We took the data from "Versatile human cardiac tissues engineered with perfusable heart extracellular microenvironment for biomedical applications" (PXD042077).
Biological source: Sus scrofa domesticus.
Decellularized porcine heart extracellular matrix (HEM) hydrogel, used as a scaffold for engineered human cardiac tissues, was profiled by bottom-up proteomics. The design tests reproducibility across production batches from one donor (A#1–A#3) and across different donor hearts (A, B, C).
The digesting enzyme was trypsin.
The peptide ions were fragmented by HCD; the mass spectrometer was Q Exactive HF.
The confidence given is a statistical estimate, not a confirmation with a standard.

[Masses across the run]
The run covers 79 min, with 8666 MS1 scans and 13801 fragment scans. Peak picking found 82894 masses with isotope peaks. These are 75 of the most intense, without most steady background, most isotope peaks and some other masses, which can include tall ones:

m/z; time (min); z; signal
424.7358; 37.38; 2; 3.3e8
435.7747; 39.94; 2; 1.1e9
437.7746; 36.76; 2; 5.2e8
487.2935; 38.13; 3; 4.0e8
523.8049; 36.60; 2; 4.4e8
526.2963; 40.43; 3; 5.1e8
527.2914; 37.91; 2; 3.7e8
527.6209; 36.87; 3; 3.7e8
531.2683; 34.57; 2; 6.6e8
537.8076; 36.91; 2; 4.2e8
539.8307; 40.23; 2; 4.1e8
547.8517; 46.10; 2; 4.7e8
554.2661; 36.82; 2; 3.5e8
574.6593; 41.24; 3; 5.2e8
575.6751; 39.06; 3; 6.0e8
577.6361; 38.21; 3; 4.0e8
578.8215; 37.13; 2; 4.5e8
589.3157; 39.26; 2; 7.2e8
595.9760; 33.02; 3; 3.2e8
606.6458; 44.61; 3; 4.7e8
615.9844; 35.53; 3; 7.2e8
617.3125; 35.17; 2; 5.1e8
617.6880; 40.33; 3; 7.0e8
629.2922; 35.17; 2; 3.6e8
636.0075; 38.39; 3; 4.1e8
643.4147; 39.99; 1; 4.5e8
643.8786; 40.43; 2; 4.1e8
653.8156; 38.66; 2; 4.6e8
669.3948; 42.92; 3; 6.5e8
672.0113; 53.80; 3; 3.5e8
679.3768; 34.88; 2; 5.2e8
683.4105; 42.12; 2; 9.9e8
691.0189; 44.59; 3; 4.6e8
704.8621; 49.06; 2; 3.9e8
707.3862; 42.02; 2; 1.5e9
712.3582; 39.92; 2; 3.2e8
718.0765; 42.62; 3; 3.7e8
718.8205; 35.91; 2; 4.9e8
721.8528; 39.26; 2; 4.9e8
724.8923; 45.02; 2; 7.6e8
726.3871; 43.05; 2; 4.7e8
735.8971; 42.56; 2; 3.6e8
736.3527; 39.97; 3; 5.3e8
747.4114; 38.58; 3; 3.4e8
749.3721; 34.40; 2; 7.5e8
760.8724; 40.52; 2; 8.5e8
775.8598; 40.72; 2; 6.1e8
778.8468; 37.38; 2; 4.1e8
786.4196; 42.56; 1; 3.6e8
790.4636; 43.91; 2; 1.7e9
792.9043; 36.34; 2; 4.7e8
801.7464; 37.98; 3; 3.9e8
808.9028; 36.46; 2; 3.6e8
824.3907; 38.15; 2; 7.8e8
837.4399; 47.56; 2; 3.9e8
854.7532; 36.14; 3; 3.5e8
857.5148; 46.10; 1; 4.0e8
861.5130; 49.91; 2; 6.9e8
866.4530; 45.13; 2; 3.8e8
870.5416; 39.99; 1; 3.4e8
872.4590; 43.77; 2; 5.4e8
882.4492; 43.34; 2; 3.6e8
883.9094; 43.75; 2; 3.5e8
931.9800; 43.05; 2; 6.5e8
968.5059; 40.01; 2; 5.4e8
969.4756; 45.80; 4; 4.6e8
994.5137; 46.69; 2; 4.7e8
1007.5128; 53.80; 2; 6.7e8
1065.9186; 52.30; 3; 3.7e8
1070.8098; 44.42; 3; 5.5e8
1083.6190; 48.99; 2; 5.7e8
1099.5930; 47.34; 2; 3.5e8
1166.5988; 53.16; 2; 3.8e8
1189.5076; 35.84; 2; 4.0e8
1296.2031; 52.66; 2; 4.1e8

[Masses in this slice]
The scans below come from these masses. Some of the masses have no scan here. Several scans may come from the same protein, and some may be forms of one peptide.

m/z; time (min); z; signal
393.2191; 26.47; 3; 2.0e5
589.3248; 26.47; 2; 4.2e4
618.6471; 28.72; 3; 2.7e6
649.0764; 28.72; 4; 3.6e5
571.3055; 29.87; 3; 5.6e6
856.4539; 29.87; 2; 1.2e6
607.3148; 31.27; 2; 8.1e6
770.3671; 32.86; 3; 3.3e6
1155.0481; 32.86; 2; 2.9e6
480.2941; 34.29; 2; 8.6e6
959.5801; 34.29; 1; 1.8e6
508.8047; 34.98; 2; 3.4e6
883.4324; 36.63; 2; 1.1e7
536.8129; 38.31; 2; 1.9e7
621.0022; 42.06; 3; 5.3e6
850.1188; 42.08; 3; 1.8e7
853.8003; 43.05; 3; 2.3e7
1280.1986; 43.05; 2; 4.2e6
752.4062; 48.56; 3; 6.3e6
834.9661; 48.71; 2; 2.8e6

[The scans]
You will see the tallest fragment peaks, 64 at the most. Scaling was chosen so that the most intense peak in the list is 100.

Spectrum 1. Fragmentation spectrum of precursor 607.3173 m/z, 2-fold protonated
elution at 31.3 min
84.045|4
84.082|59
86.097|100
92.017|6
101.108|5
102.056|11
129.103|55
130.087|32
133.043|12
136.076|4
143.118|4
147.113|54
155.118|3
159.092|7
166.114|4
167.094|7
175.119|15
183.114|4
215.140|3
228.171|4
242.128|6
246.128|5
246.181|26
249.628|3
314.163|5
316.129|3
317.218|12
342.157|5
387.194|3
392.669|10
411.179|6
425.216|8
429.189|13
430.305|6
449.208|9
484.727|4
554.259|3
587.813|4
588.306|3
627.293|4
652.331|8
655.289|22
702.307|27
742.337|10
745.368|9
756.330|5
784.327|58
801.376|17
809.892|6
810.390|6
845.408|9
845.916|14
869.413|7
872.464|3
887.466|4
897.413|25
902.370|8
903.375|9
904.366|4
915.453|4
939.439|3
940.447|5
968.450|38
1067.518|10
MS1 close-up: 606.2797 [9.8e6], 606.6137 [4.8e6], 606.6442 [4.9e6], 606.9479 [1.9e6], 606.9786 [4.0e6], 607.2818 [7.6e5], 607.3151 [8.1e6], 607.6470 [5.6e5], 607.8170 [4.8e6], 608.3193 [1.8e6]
Match: [+57.0215]-HFSPEEIAVK 45% or H[+57.0215]FSPEEIAVK 20%
Same sequence; the site is what is uncertain.
Source protein: Heat shock protein beta-6 (HSPB6, A0A4X1TIY7), if the peptide is right
Fragment annotation (best match): 84.05: imm E-H2O, 84.08: imm K-NH3, 86.10: imm L/I, 101.11: imm K, 102.06: imm E, 129.10: y1-H2O+, 130.09: y1-NH3+, 147.11: y1+, 167.09: a1+, 228.17: y2-H2O+, 246.18: y2+, 314.16: a2+, 317.22: y3+, 342.16: b2+, 392.67: b6++, 411.18: b3-H2O+, 429.19: b3+, 430.31: y4+, 449.21: b7++, 484.73: b8++, 627.29: a5+, 655.29: b5+, 756.33: a6+, 784.33: b6+, 869.41: a7+, 872.46: y8+, 897.41: b7+, 968.45: b8+, 1067.52: b9+

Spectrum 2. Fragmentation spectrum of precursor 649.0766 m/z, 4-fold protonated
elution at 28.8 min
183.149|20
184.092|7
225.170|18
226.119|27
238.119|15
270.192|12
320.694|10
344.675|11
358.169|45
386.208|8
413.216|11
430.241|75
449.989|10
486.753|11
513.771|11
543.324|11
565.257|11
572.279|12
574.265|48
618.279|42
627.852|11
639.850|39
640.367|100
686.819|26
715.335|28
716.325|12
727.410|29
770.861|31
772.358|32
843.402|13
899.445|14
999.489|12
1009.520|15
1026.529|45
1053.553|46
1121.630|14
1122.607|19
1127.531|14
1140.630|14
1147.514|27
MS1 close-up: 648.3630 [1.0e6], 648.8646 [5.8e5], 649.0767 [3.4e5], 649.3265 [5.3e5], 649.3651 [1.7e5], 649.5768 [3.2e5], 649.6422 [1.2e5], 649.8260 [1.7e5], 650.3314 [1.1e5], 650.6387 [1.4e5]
Match: KREATEC[+57.0215]SGQPQPAPASASPLPTGR 90%
Source protein: Xin actin binding repeat containing 1 (XIRP1, A0A8D1GT57)
Fragment annotation: 226.12: int. QP, 320.69: y6++, 413.22: y4-NH3+, 430.24: y4+, 543.32: y5+, 565.26: b10-H2O++, 574.27: b10++, 686.82: b12++, 727.41: y7+, 770.86: b14++, 1147.51: b10+

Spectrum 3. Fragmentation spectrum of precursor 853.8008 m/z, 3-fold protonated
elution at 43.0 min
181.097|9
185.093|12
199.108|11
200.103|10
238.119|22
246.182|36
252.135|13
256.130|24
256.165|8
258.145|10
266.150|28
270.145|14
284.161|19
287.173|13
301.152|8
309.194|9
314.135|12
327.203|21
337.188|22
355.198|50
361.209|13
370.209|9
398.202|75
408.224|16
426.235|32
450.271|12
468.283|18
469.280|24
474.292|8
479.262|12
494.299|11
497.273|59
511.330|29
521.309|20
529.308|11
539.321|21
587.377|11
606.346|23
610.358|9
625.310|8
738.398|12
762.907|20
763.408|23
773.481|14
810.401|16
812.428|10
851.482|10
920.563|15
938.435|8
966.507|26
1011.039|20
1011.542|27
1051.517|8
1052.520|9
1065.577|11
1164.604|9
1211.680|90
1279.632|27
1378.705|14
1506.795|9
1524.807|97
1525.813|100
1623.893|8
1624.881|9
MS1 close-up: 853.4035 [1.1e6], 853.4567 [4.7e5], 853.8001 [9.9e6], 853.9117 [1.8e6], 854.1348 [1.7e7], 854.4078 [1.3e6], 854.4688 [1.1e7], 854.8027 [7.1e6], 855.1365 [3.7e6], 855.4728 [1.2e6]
Match: APSVALPTAQVPTDPGHFSVLLDVK 99%
Source protein: Heat shock protein beta-6 (HSPB6, A0A4X1TIY7)
Fragment annotation: 181.10: int. PT-H2O, 185.09: int. PS, 199.11: int. PT, 200.10: int. AQ, 238.12: b3-H2O+, 246.18: y2+, 252.14: int. PTA-H2O, 256.13: b3+, 258.15: int. SVA, 266.15: int. PSV-H2O, 270.15: int. PTA, 284.16: int. PSV, 301.15: int. TAQ, 314.14: int. PTD, 327.20: a4+, 337.19: b4-H2O+, 355.20: b4+, 361.21: y3+, 398.20: int. PTAQ, 408.22: b5-H2O+, 426.24: b5+, 468.28: int. PSVAL, 474.29: y4+, 497.27: int. PTAQV, 521.31: b6-H2O+, 529.31: y9++, 539.32: b6+, 587.38: y5+, 606.35: y11++, 625.31: int. PGHFSV, 762.91: y14++, 763.41: y14++ 13C, 773.48: y7+, 1011.04: y19++, 1011.54: y19++ 13C, 1211.68: y11+, 1506.80: y14-H2O+, 1524.81: y14+, 1525.81: y14+ 13C

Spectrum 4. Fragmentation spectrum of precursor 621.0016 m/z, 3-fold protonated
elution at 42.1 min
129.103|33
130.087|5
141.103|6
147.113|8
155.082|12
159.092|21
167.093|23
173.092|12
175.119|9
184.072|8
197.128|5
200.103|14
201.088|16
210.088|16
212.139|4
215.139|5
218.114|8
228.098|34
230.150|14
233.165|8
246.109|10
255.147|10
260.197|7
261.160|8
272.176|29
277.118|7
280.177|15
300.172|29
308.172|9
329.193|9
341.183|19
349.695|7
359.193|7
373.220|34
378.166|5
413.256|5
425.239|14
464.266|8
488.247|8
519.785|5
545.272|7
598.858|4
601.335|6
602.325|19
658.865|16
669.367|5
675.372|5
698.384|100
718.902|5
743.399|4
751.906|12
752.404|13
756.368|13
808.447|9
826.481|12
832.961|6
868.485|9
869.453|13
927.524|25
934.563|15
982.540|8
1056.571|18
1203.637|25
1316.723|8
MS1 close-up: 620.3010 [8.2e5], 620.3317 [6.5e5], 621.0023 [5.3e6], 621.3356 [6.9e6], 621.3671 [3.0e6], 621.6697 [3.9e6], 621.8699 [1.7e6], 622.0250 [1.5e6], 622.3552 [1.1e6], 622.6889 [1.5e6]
Match: [+57.0215]-STLWLFETKPLDTPR 70%
Source protein: Xin actin binding repeat containing 1 (XIRP1, A0A8D1GT57), if the peptide is right
Fragment annotation: 159.09: imm W, 175.12: y1+, 197.13: int. TL-H2O, 212.14: int. TK-H2O, 215.14: int. TL, 218.11: a2+, 228.10: b2-H2O+, 230.15: int. TK, 233.17: int. LF-CO, 246.11: b2+, 255.15: y2-NH3+, 261.16: int. LF, 272.18: y2+, 277.12: int. FE, 300.17: int. LW, 341.18: b3-H2O+, 349.70: y6++, 359.19: b3+, 373.22: y3+, 378.17: int. FET, 413.26: int. LWL, 464.27: y8++, 488.25: y4+, 519.79: y9-H2O++, 545.27: b4+, 601.34: y5+, 602.33: y10++, 658.87: y11++, 698.38: y6+, 751.91: y12++, 752.40: y12++ 13C, 808.45: y13++, 826.48: y7+, 927.52: y8+, 1056.57: y9+, 1203.64: y10+, 1316.72: y11+

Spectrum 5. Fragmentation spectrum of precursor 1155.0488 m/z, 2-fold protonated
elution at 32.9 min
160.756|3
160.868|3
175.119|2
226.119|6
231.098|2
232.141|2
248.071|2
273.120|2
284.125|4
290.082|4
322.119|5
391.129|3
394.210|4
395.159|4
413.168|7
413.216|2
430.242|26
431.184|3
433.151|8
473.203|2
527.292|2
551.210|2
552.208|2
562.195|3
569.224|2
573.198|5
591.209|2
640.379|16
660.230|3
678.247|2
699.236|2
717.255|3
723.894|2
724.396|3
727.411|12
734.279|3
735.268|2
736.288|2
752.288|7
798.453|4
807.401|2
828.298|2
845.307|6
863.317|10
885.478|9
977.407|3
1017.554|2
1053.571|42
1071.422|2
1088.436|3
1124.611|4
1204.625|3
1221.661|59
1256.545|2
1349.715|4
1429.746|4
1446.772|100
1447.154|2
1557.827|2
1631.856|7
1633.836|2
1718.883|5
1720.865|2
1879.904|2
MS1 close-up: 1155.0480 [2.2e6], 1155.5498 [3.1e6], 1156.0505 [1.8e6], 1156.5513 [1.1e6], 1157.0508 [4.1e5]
Against scan 2, the neutral mass is about 284.19 Da lighter. Recurring here: that scan's y4+ and y7+. Moved by the same mass: scan 2's b10+ to 863.32 (b8+ here).
Match: EATEC[+57.0215]SGQPQPAPASASPLPTGR 99%
Source protein: Xin actin binding repeat containing 1 (XIRP1, A0A8D1GT57)
Fragment annotation: 175.12: y1+, 226.12: int. QP, 231.10: int. TE, 232.14: y2+, 248.07: int. C[+57.0215]S, 273.12: int. SGQ, 284.13: b3-H2O+, 290.08: int. EC[+57.0215], 391.13: int. TEC[+57.0215], 394.21: int. PQPA, 413.17: b4-H2O+, 413.22: y4-NH3+, 430.24: y4+, 431.18: b4+, 433.15: int. C[+57.0215]SGQ, 527.29: y11++, 573.20: b5-H2O+, 591.21: b5+, 640.38: y6+, 660.23: b6-H2O+, 678.25: b6+, 717.26: b7-H2O+, 723.89: y15++, 724.40: y15++ 13C, 727.41: y7+, 735.27: b7+, 798.45: y8+, 845.31: b8-H2O+, 863.32: b8+, 885.48: y9+, 1053.57: y11+, 1071.42: b10-NH3+, 1088.44: b10+, 1124.61: y12+, 1204.63: y13-NH3+, 1221.66: y13+, 1349.72: y14+, 1429.75: y15-NH3+, 1446.77: y15+, 1557.83: y16-NH3+, 1631.86: y17+, 1718.88: y18+

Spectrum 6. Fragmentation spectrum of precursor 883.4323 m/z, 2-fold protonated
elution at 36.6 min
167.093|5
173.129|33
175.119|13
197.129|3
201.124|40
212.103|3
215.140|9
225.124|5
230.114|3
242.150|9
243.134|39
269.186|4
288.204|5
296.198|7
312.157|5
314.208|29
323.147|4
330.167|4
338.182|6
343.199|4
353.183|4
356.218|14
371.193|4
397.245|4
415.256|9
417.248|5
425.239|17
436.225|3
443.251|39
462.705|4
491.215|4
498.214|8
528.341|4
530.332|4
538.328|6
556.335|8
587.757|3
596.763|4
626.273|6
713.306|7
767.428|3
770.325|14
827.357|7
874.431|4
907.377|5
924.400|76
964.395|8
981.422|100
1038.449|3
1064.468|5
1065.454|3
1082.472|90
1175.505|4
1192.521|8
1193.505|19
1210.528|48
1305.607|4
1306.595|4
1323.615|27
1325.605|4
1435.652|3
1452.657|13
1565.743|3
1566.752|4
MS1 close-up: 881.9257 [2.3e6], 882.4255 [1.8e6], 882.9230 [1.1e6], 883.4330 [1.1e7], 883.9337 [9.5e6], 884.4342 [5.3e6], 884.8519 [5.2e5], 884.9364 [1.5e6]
Match: SILELQTGPGGSQC[+57.0215]YR 99%
Source protein: Xin actin binding repeat containing 1 (XIRP1, A0A8D1GT57)
Fragment annotation: 173.13: a2+, 175.12: y1+, 201.12: b2+, 212.10: int. GPG, 215.14: int. LE-CO, 225.12: int. LE-H2O, 230.11: int. QT, 242.15: int. LQ, 243.13: int. LE, 296.20: b3-H2O+, 314.21: b3+, 338.18: y2+, 343.20: int. LQT, 353.18: int. ELQ-H2O, 356.22: int. ILE, 371.19: int. ELQ, 415.26: a4+, 425.24: b4-H2O+, 443.25: b4+, 462.71: y8++, 491.22: y9++, 498.21: y3+, 528.34: a5+, 538.33: b5-H2O+, 556.34: b5+, 596.76: y11-H2O++, 626.27: y4+, 713.31: y5+, 767.43: b7-H2O+, 770.33: y6+, 874.43: p-H2O++, 907.38: y8-NH3+, 924.40: y8+, 964.40: y9-NH3+, 981.42: y9+, 1064.47: y10-H2O+, 1065.45: y10-NH3+, 1082.47: y10+, 1192.52: y11-H2O+, 1193.51: y11-NH3+, 1210.53: y11+, 1305.61: y12-H2O+, 1306.60: y12-NH3+, 1323.62: y12+, 1452.66: y13+, 1565.74: y14+, 1566.75: y14+ 13C

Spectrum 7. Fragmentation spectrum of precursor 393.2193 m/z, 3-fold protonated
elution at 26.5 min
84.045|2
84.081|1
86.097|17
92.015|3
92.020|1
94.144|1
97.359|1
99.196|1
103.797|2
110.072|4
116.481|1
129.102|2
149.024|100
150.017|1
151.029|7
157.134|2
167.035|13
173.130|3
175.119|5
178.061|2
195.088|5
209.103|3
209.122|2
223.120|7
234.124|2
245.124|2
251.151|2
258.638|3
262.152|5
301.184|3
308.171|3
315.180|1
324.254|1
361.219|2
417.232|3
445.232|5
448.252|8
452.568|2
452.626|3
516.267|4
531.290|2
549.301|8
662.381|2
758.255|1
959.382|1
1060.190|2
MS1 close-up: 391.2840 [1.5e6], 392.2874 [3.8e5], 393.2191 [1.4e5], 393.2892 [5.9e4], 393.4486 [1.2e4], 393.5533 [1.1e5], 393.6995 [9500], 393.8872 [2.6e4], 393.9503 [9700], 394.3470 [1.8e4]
Match: GHLHALTSVSR 99%
Source protein: Xin actin binding repeat containing 1 (XIRP1, A0A8D1GT57)
Fragment annotation: 86.10: imm L/I, 110.07: imm H, 175.12: y1+, 195.09: b2+, 223.12: b4++, 245.12: y2-NH3+, 258.64: b5++, 262.15: y2+, 308.17: b3+, 315.18: b6++, 361.22: y3+, 445.23: b4+, 448.25: y4+, 516.27: b5+, 531.29: y5-H2O+, 549.30: y5+, 662.38: y6+

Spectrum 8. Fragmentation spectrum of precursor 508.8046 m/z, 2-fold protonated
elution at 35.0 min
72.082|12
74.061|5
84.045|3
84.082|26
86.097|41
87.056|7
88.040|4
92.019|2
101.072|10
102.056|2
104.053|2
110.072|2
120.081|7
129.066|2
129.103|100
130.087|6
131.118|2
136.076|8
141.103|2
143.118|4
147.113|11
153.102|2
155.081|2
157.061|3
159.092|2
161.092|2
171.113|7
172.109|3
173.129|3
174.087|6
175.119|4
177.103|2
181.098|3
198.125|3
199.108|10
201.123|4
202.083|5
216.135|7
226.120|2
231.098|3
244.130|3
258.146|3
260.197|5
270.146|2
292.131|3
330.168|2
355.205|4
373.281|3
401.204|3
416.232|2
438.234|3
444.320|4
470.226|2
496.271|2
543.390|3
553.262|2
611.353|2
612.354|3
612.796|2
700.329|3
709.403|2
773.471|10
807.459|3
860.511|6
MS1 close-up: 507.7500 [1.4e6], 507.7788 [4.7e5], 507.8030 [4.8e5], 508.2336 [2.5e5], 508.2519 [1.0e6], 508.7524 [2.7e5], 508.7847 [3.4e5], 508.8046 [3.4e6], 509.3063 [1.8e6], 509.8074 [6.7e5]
Match: [+57.0215]-VSTEVALLK 90%
Source protein: Xin actin binding repeat containing 1 (XIRP1, A0A8D1GT57)
Fragment annotation: 72.08: imm V, 74.06: imm T, 84.05: imm E-H2O, 84.08: imm K-NH3, 86.10: imm L/I, 102.06: imm E, 129.10: a1+, 130.09: y1-NH3+, 143.12: int. VA-CO, 147.11: y1+, 171.11: int. VA, 216.14: a2+, 226.12: b2-H2O+, 231.10: int. TE, 244.13: b2+, 260.20: y2+, 330.17: int. TEV, 373.28: y3+, 401.20: int. TEVA, 444.32: y4+, 543.39: y5+, 773.47: y7+, 860.51: y8+

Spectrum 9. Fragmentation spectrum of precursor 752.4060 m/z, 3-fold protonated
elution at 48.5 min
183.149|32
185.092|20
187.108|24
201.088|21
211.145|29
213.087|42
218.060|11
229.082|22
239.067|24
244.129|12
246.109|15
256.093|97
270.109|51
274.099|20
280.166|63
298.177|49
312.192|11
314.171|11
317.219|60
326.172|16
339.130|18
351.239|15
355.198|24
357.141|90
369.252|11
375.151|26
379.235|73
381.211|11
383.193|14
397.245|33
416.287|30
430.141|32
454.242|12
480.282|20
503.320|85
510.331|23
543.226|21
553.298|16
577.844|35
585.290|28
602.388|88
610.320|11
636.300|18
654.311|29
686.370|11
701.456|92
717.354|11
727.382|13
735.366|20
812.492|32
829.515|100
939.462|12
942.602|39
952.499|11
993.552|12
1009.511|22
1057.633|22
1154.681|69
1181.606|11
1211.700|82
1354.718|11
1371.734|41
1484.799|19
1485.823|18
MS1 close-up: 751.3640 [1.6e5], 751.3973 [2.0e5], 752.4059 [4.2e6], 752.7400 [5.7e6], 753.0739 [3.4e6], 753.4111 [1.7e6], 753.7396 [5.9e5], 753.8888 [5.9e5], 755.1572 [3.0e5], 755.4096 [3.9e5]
Match: IPSDTRGSVNNGDLLNLTQLK 80%
Source protein: Testis expressed sequence 15 domain-containing protein (A0A8D0YBM9), if the peptide is right
Fragment annotation: 183.15: a2+, 211.15: b2+, 244.13: int. GSV, 280.17: b3-H2O+, 298.18: b3+, 602.39: y5+, 727.38: b7+, 812.49: y7-NH3+, 829.52: y7+, 942.60: y8+, 1009.51: b10-H2O+, 1057.63: y9+

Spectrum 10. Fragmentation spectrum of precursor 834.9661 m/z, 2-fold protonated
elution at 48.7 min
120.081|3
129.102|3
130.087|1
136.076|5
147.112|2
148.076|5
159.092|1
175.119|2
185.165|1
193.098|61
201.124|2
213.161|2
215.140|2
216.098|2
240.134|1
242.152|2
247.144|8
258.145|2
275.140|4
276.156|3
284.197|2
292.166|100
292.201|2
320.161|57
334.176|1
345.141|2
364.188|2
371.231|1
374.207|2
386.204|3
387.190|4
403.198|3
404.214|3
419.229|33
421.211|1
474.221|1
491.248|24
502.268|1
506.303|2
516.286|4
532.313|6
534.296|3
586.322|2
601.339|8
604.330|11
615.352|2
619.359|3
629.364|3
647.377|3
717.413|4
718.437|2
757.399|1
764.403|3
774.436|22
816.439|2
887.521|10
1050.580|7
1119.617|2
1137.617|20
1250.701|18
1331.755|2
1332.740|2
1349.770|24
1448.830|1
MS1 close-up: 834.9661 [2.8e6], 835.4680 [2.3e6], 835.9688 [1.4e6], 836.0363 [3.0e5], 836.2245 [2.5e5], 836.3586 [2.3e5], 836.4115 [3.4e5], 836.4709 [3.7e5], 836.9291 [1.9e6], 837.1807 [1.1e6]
Match: [+57.0215]-YVVLSYLGLLSQEK 85%
Source protein: Bcl-2 Bcl-2 homology region 1-3 domain-containing protein (A0A8D0NLX7)
Fragment annotation: 129.10: y1-H2O+, 130.09: y1-NH3+, 136.08: imm Y, 147.11: y1+, 185.17: int. VL-CO, 193.10: a1+, 201.12: int. LS, 213.16: int. VL, 216.10: int. SQ, 258.15: y2-H2O+, 276.16: y2+, 284.20: int. LGL, 292.17: a2+, 320.16: b2+, 334.18: int. YLG, 345.14: int. SQE, 364.19: int. LSY, 371.23: int. GLLS, 386.20: y3-H2O+, 387.19: y3-NH3+, 404.21: y3+, 419.23: b3+, 421.21: int. SYLG, 474.22: y4-NH3+, 491.25: y4+, 532.31: b4+, 586.32: y5-H2O+, 601.34: b5-H2O+, 604.33: y5+, 717.41: y6+, 764.40: b6-H2O+, 774.44: y7+, 887.52: y8+, 1050.58: y9+, 1137.62: y10+, 1250.70: y11+, 1331.76: y12-H2O+, 1332.74: y12-NH3+, 1349.77: y12+, 1448.83: y13+

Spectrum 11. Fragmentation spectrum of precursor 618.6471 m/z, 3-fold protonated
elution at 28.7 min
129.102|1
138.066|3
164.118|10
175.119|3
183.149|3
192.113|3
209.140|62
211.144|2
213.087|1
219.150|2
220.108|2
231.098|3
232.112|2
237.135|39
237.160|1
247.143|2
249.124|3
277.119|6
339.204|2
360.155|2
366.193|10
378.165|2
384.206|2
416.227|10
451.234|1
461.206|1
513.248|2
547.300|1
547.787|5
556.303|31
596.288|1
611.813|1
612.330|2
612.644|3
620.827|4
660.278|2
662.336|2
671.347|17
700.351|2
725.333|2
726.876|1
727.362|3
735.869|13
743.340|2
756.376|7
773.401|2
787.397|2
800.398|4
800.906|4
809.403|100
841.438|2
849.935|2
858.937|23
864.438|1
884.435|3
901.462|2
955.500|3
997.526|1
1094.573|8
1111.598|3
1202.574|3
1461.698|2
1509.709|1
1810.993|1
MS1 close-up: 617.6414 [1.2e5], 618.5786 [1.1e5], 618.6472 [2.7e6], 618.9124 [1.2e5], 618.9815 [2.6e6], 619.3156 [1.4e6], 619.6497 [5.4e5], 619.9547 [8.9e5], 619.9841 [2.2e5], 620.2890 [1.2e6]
Match: HVFETEPLQGSGRPSGR 99%
Source protein: Xin actin binding repeat containing 1 (XIRP1, A0A8D1GT57)
Fragment annotation: 175.12: y1+, 183.15: int. PL-CO, 209.14: a2+, 211.14: int. PL, 213.09: int. ET-H2O, 219.15: int. VF-CO, 231.10: int. ET, 237.14: b2+, 247.14: int. VF, 249.12: int. FE-CO, 277.12: int. FE, 339.20: int. PLQ, 360.16: int. FET-H2O, 366.19: b3-H2O+, 378.17: int. FET, 384.21: b3+, 416.23: y4+, 451.23: y9++, 513.25: b4+, 547.30: y11-H2O++, 547.79: y11-NH3++, 556.30: y11++, 596.29: b5-H2O+, 611.81: y12-H2O++, 612.64: p-H2O+++, 620.83: y12++, 671.35: y13++, 725.33: b6-H2O+, 727.36: y14-NH3++, 735.87: y14++, 743.34: b6+, 756.38: y8-NH3+, 773.40: y8+, 800.40: y15-H2O++, 800.91: y15-H2O++ 13C, 809.40: y15++, 849.94: y16-H2O++, 858.94: y16++, 884.44: y9-NH3+, 901.46: y9+, 997.53: y10-NH3+, 1094.57: y11-NH3+, 1111.60: y11+

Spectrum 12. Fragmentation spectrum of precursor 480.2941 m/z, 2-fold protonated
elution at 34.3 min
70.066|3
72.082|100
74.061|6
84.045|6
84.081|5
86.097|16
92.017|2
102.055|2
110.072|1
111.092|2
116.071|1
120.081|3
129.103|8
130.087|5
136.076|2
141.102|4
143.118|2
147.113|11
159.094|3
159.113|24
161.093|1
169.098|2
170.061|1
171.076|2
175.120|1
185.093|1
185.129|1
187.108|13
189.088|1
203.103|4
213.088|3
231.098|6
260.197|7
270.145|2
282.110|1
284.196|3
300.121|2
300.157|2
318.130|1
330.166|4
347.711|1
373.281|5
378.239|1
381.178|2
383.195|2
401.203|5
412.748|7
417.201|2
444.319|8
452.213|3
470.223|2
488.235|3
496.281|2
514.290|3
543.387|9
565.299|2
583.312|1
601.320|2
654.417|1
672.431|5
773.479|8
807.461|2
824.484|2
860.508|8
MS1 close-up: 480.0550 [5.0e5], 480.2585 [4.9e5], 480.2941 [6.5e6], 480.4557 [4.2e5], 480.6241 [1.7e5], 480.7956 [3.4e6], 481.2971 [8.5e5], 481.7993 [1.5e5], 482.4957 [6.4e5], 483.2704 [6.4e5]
Against scan 8, this peptide measures about 57.02 Da lighter. The peaks in common include that scan's y1+, y2+, y3+, y4+, y5+, y7+ and y8+. Shifted by that mass: that scan's b2+ to 187.11.
Match: VSTEVALLK 99%
Source protein: Xin actin binding repeat containing 1 (XIRP1, A0A8D1GT57)
Fragment annotation: 72.08: imm V, 74.06: imm T, 84.05: imm E-H2O, 84.08: imm K-NH3, 86.10: imm L/I, 102.06: imm E, 129.10: y1-H2O+, 130.09: y1-NH3+, 147.11: y1+, 159.11: a2+, 161.09: int. ST-CO, 169.10: b2-H2O+, 171.08: int. ST-H2O, 185.13: int. AL, 187.11: b2+, 189.09: int. ST, 203.10: int. TE-CO, 213.09: int. TE-H2O, 231.10: int. TE, 260.20: y2+, 270.15: b3-H2O+, 284.20: int. VAL, 300.12: int. STE-H2O, 300.16: int. EVA, 318.13: int. STE, 330.17: int. TEV, 373.28: y3+, 378.24: y7-H2O++, 401.20: int. TEVA, 417.20: b4+, 444.32: y4+, 543.39: y5+, 654.42: y6-H2O+, 672.43: y6+, 773.48: y7+, 860.51: y8+

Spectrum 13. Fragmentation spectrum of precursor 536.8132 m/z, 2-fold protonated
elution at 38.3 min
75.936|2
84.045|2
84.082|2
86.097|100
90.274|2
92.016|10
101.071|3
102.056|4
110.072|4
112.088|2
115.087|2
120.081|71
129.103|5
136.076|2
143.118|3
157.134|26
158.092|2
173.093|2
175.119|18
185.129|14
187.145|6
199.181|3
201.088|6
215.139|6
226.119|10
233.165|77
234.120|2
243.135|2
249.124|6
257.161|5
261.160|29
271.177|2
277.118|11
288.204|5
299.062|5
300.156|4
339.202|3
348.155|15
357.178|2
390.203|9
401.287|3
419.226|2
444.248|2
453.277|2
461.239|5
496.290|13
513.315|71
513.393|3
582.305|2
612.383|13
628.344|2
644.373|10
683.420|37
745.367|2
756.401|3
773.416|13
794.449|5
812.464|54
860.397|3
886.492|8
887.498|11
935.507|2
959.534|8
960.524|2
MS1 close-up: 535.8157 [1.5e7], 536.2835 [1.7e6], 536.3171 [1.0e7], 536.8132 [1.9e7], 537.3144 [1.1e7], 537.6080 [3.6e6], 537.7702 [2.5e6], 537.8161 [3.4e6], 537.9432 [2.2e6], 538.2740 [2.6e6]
Match: LFEAVPQLR 99%
Source protein: Xin actin binding repeat containing 1 (XIRP1, A0A8D1GT57)
Fragment annotation: 84.05: imm E-H2O, 86.10: imm L/I, 101.07: imm Q, 102.06: imm E, 112.09: imm R-NH3, 120.08: imm F, 158.09: y1-NH3+, 173.09: int. EA-CO, 175.12: y1+, 201.09: int. EA, 226.12: int. PQ, 233.17: a2+, 249.12: int. FE-CO, 257.16: y4++, 261.16: b2+, 271.18: y2-NH3+, 277.12: int. FE, 288.20: y2+, 300.16: int. EAV, 339.20: int. PQL, 348.16: int. FEA, 390.20: b3+, 461.24: b4+, 496.29: y4-NH3+, 513.32: y4+, 612.38: y5+, 683.42: y6+, 794.45: y7-H2O+, 812.46: y7+, 959.53: y8+

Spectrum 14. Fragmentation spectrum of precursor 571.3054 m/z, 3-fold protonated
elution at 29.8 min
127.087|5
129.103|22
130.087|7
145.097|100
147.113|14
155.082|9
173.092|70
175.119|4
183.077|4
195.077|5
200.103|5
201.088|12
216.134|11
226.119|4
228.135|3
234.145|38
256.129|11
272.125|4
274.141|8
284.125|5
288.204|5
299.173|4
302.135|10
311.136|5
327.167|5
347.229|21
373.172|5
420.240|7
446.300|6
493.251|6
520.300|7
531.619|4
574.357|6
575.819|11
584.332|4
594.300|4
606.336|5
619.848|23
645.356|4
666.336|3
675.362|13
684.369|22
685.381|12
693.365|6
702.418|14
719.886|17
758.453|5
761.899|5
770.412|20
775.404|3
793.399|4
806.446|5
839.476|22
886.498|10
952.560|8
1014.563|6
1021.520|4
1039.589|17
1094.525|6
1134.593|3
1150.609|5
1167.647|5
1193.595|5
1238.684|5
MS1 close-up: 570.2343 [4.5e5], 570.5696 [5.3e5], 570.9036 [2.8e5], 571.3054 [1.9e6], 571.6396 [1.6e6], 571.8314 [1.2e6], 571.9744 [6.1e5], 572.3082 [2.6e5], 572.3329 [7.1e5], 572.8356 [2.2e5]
Match: TATAEAQSLHQQVLSK 99%
Source protein: Xin actin binding repeat containing 1 (XIRP1, A0A8D1GT57)
Fragment annotation: 129.10: y1-H2O+, 130.09: y1-NH3+, 145.10: a2+, 147.11: y1+, 155.08: b2-H2O+, 173.09: b2+, 183.08: int. AE-H2O, 200.10: int. AQ, 201.09: int. AE, 216.13: y2-H2O+, 228.14: int. QV, 234.15: y2+, 256.13: b3-H2O+, 272.13: int. AEA, 274.14: b3+, 284.13: int. TAE-H2O, 302.14: int. TAE, 327.17: b4-H2O+, 347.23: y3+, 373.17: int. ATAE, 420.24: y7++, 446.30: y4+, 493.25: int. HQQV, 520.30: y9++, 574.36: y5+, 575.82: y10-NH3++, 584.33: y10++, 619.85: y11++, 675.36: y12-H2O++, 684.37: y12++, 702.42: y6+, 719.89: y13++, 761.90: y14-NH3++, 770.41: y14++, 839.48: y7+, 952.56: y8+, 1039.59: y9+, 1167.65: y10+, 1238.68: y11+

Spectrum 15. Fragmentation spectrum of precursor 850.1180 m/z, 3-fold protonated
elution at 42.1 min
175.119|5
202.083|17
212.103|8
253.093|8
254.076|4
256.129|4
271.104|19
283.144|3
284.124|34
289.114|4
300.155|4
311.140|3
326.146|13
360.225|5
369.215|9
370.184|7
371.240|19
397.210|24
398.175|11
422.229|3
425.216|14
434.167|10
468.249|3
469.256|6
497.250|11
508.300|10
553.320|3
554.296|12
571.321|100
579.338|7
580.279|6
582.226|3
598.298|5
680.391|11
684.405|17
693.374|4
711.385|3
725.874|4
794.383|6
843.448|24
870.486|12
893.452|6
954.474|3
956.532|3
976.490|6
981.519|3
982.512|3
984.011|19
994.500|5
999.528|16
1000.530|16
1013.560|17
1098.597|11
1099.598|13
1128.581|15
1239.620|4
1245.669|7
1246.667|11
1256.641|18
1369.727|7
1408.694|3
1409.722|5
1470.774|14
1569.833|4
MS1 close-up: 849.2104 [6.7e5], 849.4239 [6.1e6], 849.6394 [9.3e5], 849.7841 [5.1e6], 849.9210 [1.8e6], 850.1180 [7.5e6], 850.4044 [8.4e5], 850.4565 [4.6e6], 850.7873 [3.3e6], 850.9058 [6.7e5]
Match: ALPGELPGGWVTIQDGIYTAHPVR isolated at M+1 99%
Source protein: Xin actin binding repeat containing 1 (XIRP1, A0A8D1GT57)
Fragment annotation: 175.12: y1+, 212.10: int. PGG, 284.12: int. PGE, 300.16: int. GEL, 371.24: y3+, 397.21: int. LPGE, 422.23: y7++, 468.25: b5+, 497.25: int. PGGWV, 508.30: y4+, 579.34: y5+, 598.30: int. PGGWVT, 680.39: y6+, 843.45: y7+, 956.53: y8+, 984.01: y18++, 1013.56: y9+, 1128.58: y10+, 1239.62: y11-NH3+, 1256.64: y11+, 1369.73: y12+, 1470.77: y13+, 1569.83: y14+

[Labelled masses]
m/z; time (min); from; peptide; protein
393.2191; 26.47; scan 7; GHLHALTSVSR; XIRP1
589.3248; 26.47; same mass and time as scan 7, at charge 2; GHLHALTSVSR; XIRP1
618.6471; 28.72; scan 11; HVFETEPLQGSGRPSGR; XIRP1
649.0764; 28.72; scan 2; KREATEC[+57.0215]SGQPQPAPASASPLPTGR; XIRP1
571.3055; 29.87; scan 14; TATAEAQSLHQQVLSK; XIRP1
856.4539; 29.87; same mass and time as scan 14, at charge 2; TATAEAQSLHQQVLSK; XIRP1
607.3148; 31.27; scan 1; [+57.0215]-HFSPEEIAVK (only a guess); HSPB6, if the peptide is right
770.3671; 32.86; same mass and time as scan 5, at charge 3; EATEC[+57.0215]SGQPQPAPASASPLPTGR; XIRP1
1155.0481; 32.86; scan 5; EATEC[+57.0215]SGQPQPAPASASPLPTGR; XIRP1
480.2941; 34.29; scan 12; VSTEVALLK; XIRP1
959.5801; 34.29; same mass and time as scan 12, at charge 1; VSTEVALLK; XIRP1
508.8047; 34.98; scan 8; [+57.0215]-VSTEVALLK; XIRP1
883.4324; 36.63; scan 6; SILELQTGPGGSQC[+57.0215]YR; XIRP1
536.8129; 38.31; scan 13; LFEAVPQLR; XIRP1
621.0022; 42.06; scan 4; [+57.0215]-STLWLFETKPLDTPR (uncertain); XIRP1, if the peptide is right
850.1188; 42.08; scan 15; ALPGELPGGWVTIQDGIYTAHPVR isolated at M+1; XIRP1
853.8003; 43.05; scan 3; APSVALPTAQVPTDPGHFSVLLDVK; HSPB6
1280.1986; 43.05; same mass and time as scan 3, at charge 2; APSVALPTAQVPTDPGHFSVLLDVK; HSPB6
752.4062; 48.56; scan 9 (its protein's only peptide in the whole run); IPSDTRGSVNNGDLLNLTQLK (uncertain); Testis expressed sequence 15 domain-containing protein (A0A8D0YBM9), if the peptide is right (rests on one peptide)
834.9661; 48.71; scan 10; [+57.0215]-YVVLSYLGLLSQEK; Bcl-2 Bcl-2 homology region 1-3 domain-containing protein (A0A8D0NLX7)

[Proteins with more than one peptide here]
- Scans 2, 5, 6, 7, 8, 11, 12, 13, 14 and 15: 9 peptides of Xin actin binding repeat containing 1 (XIRP1, A0A8D1GT57). These scans cover residues 517-527, 687-703, 1076-1091, 1143-1166, 1516-1524, 1550-1558, 1739-1763 and 1766-1781 of its 1861 residues. Scan 4 may belong here too.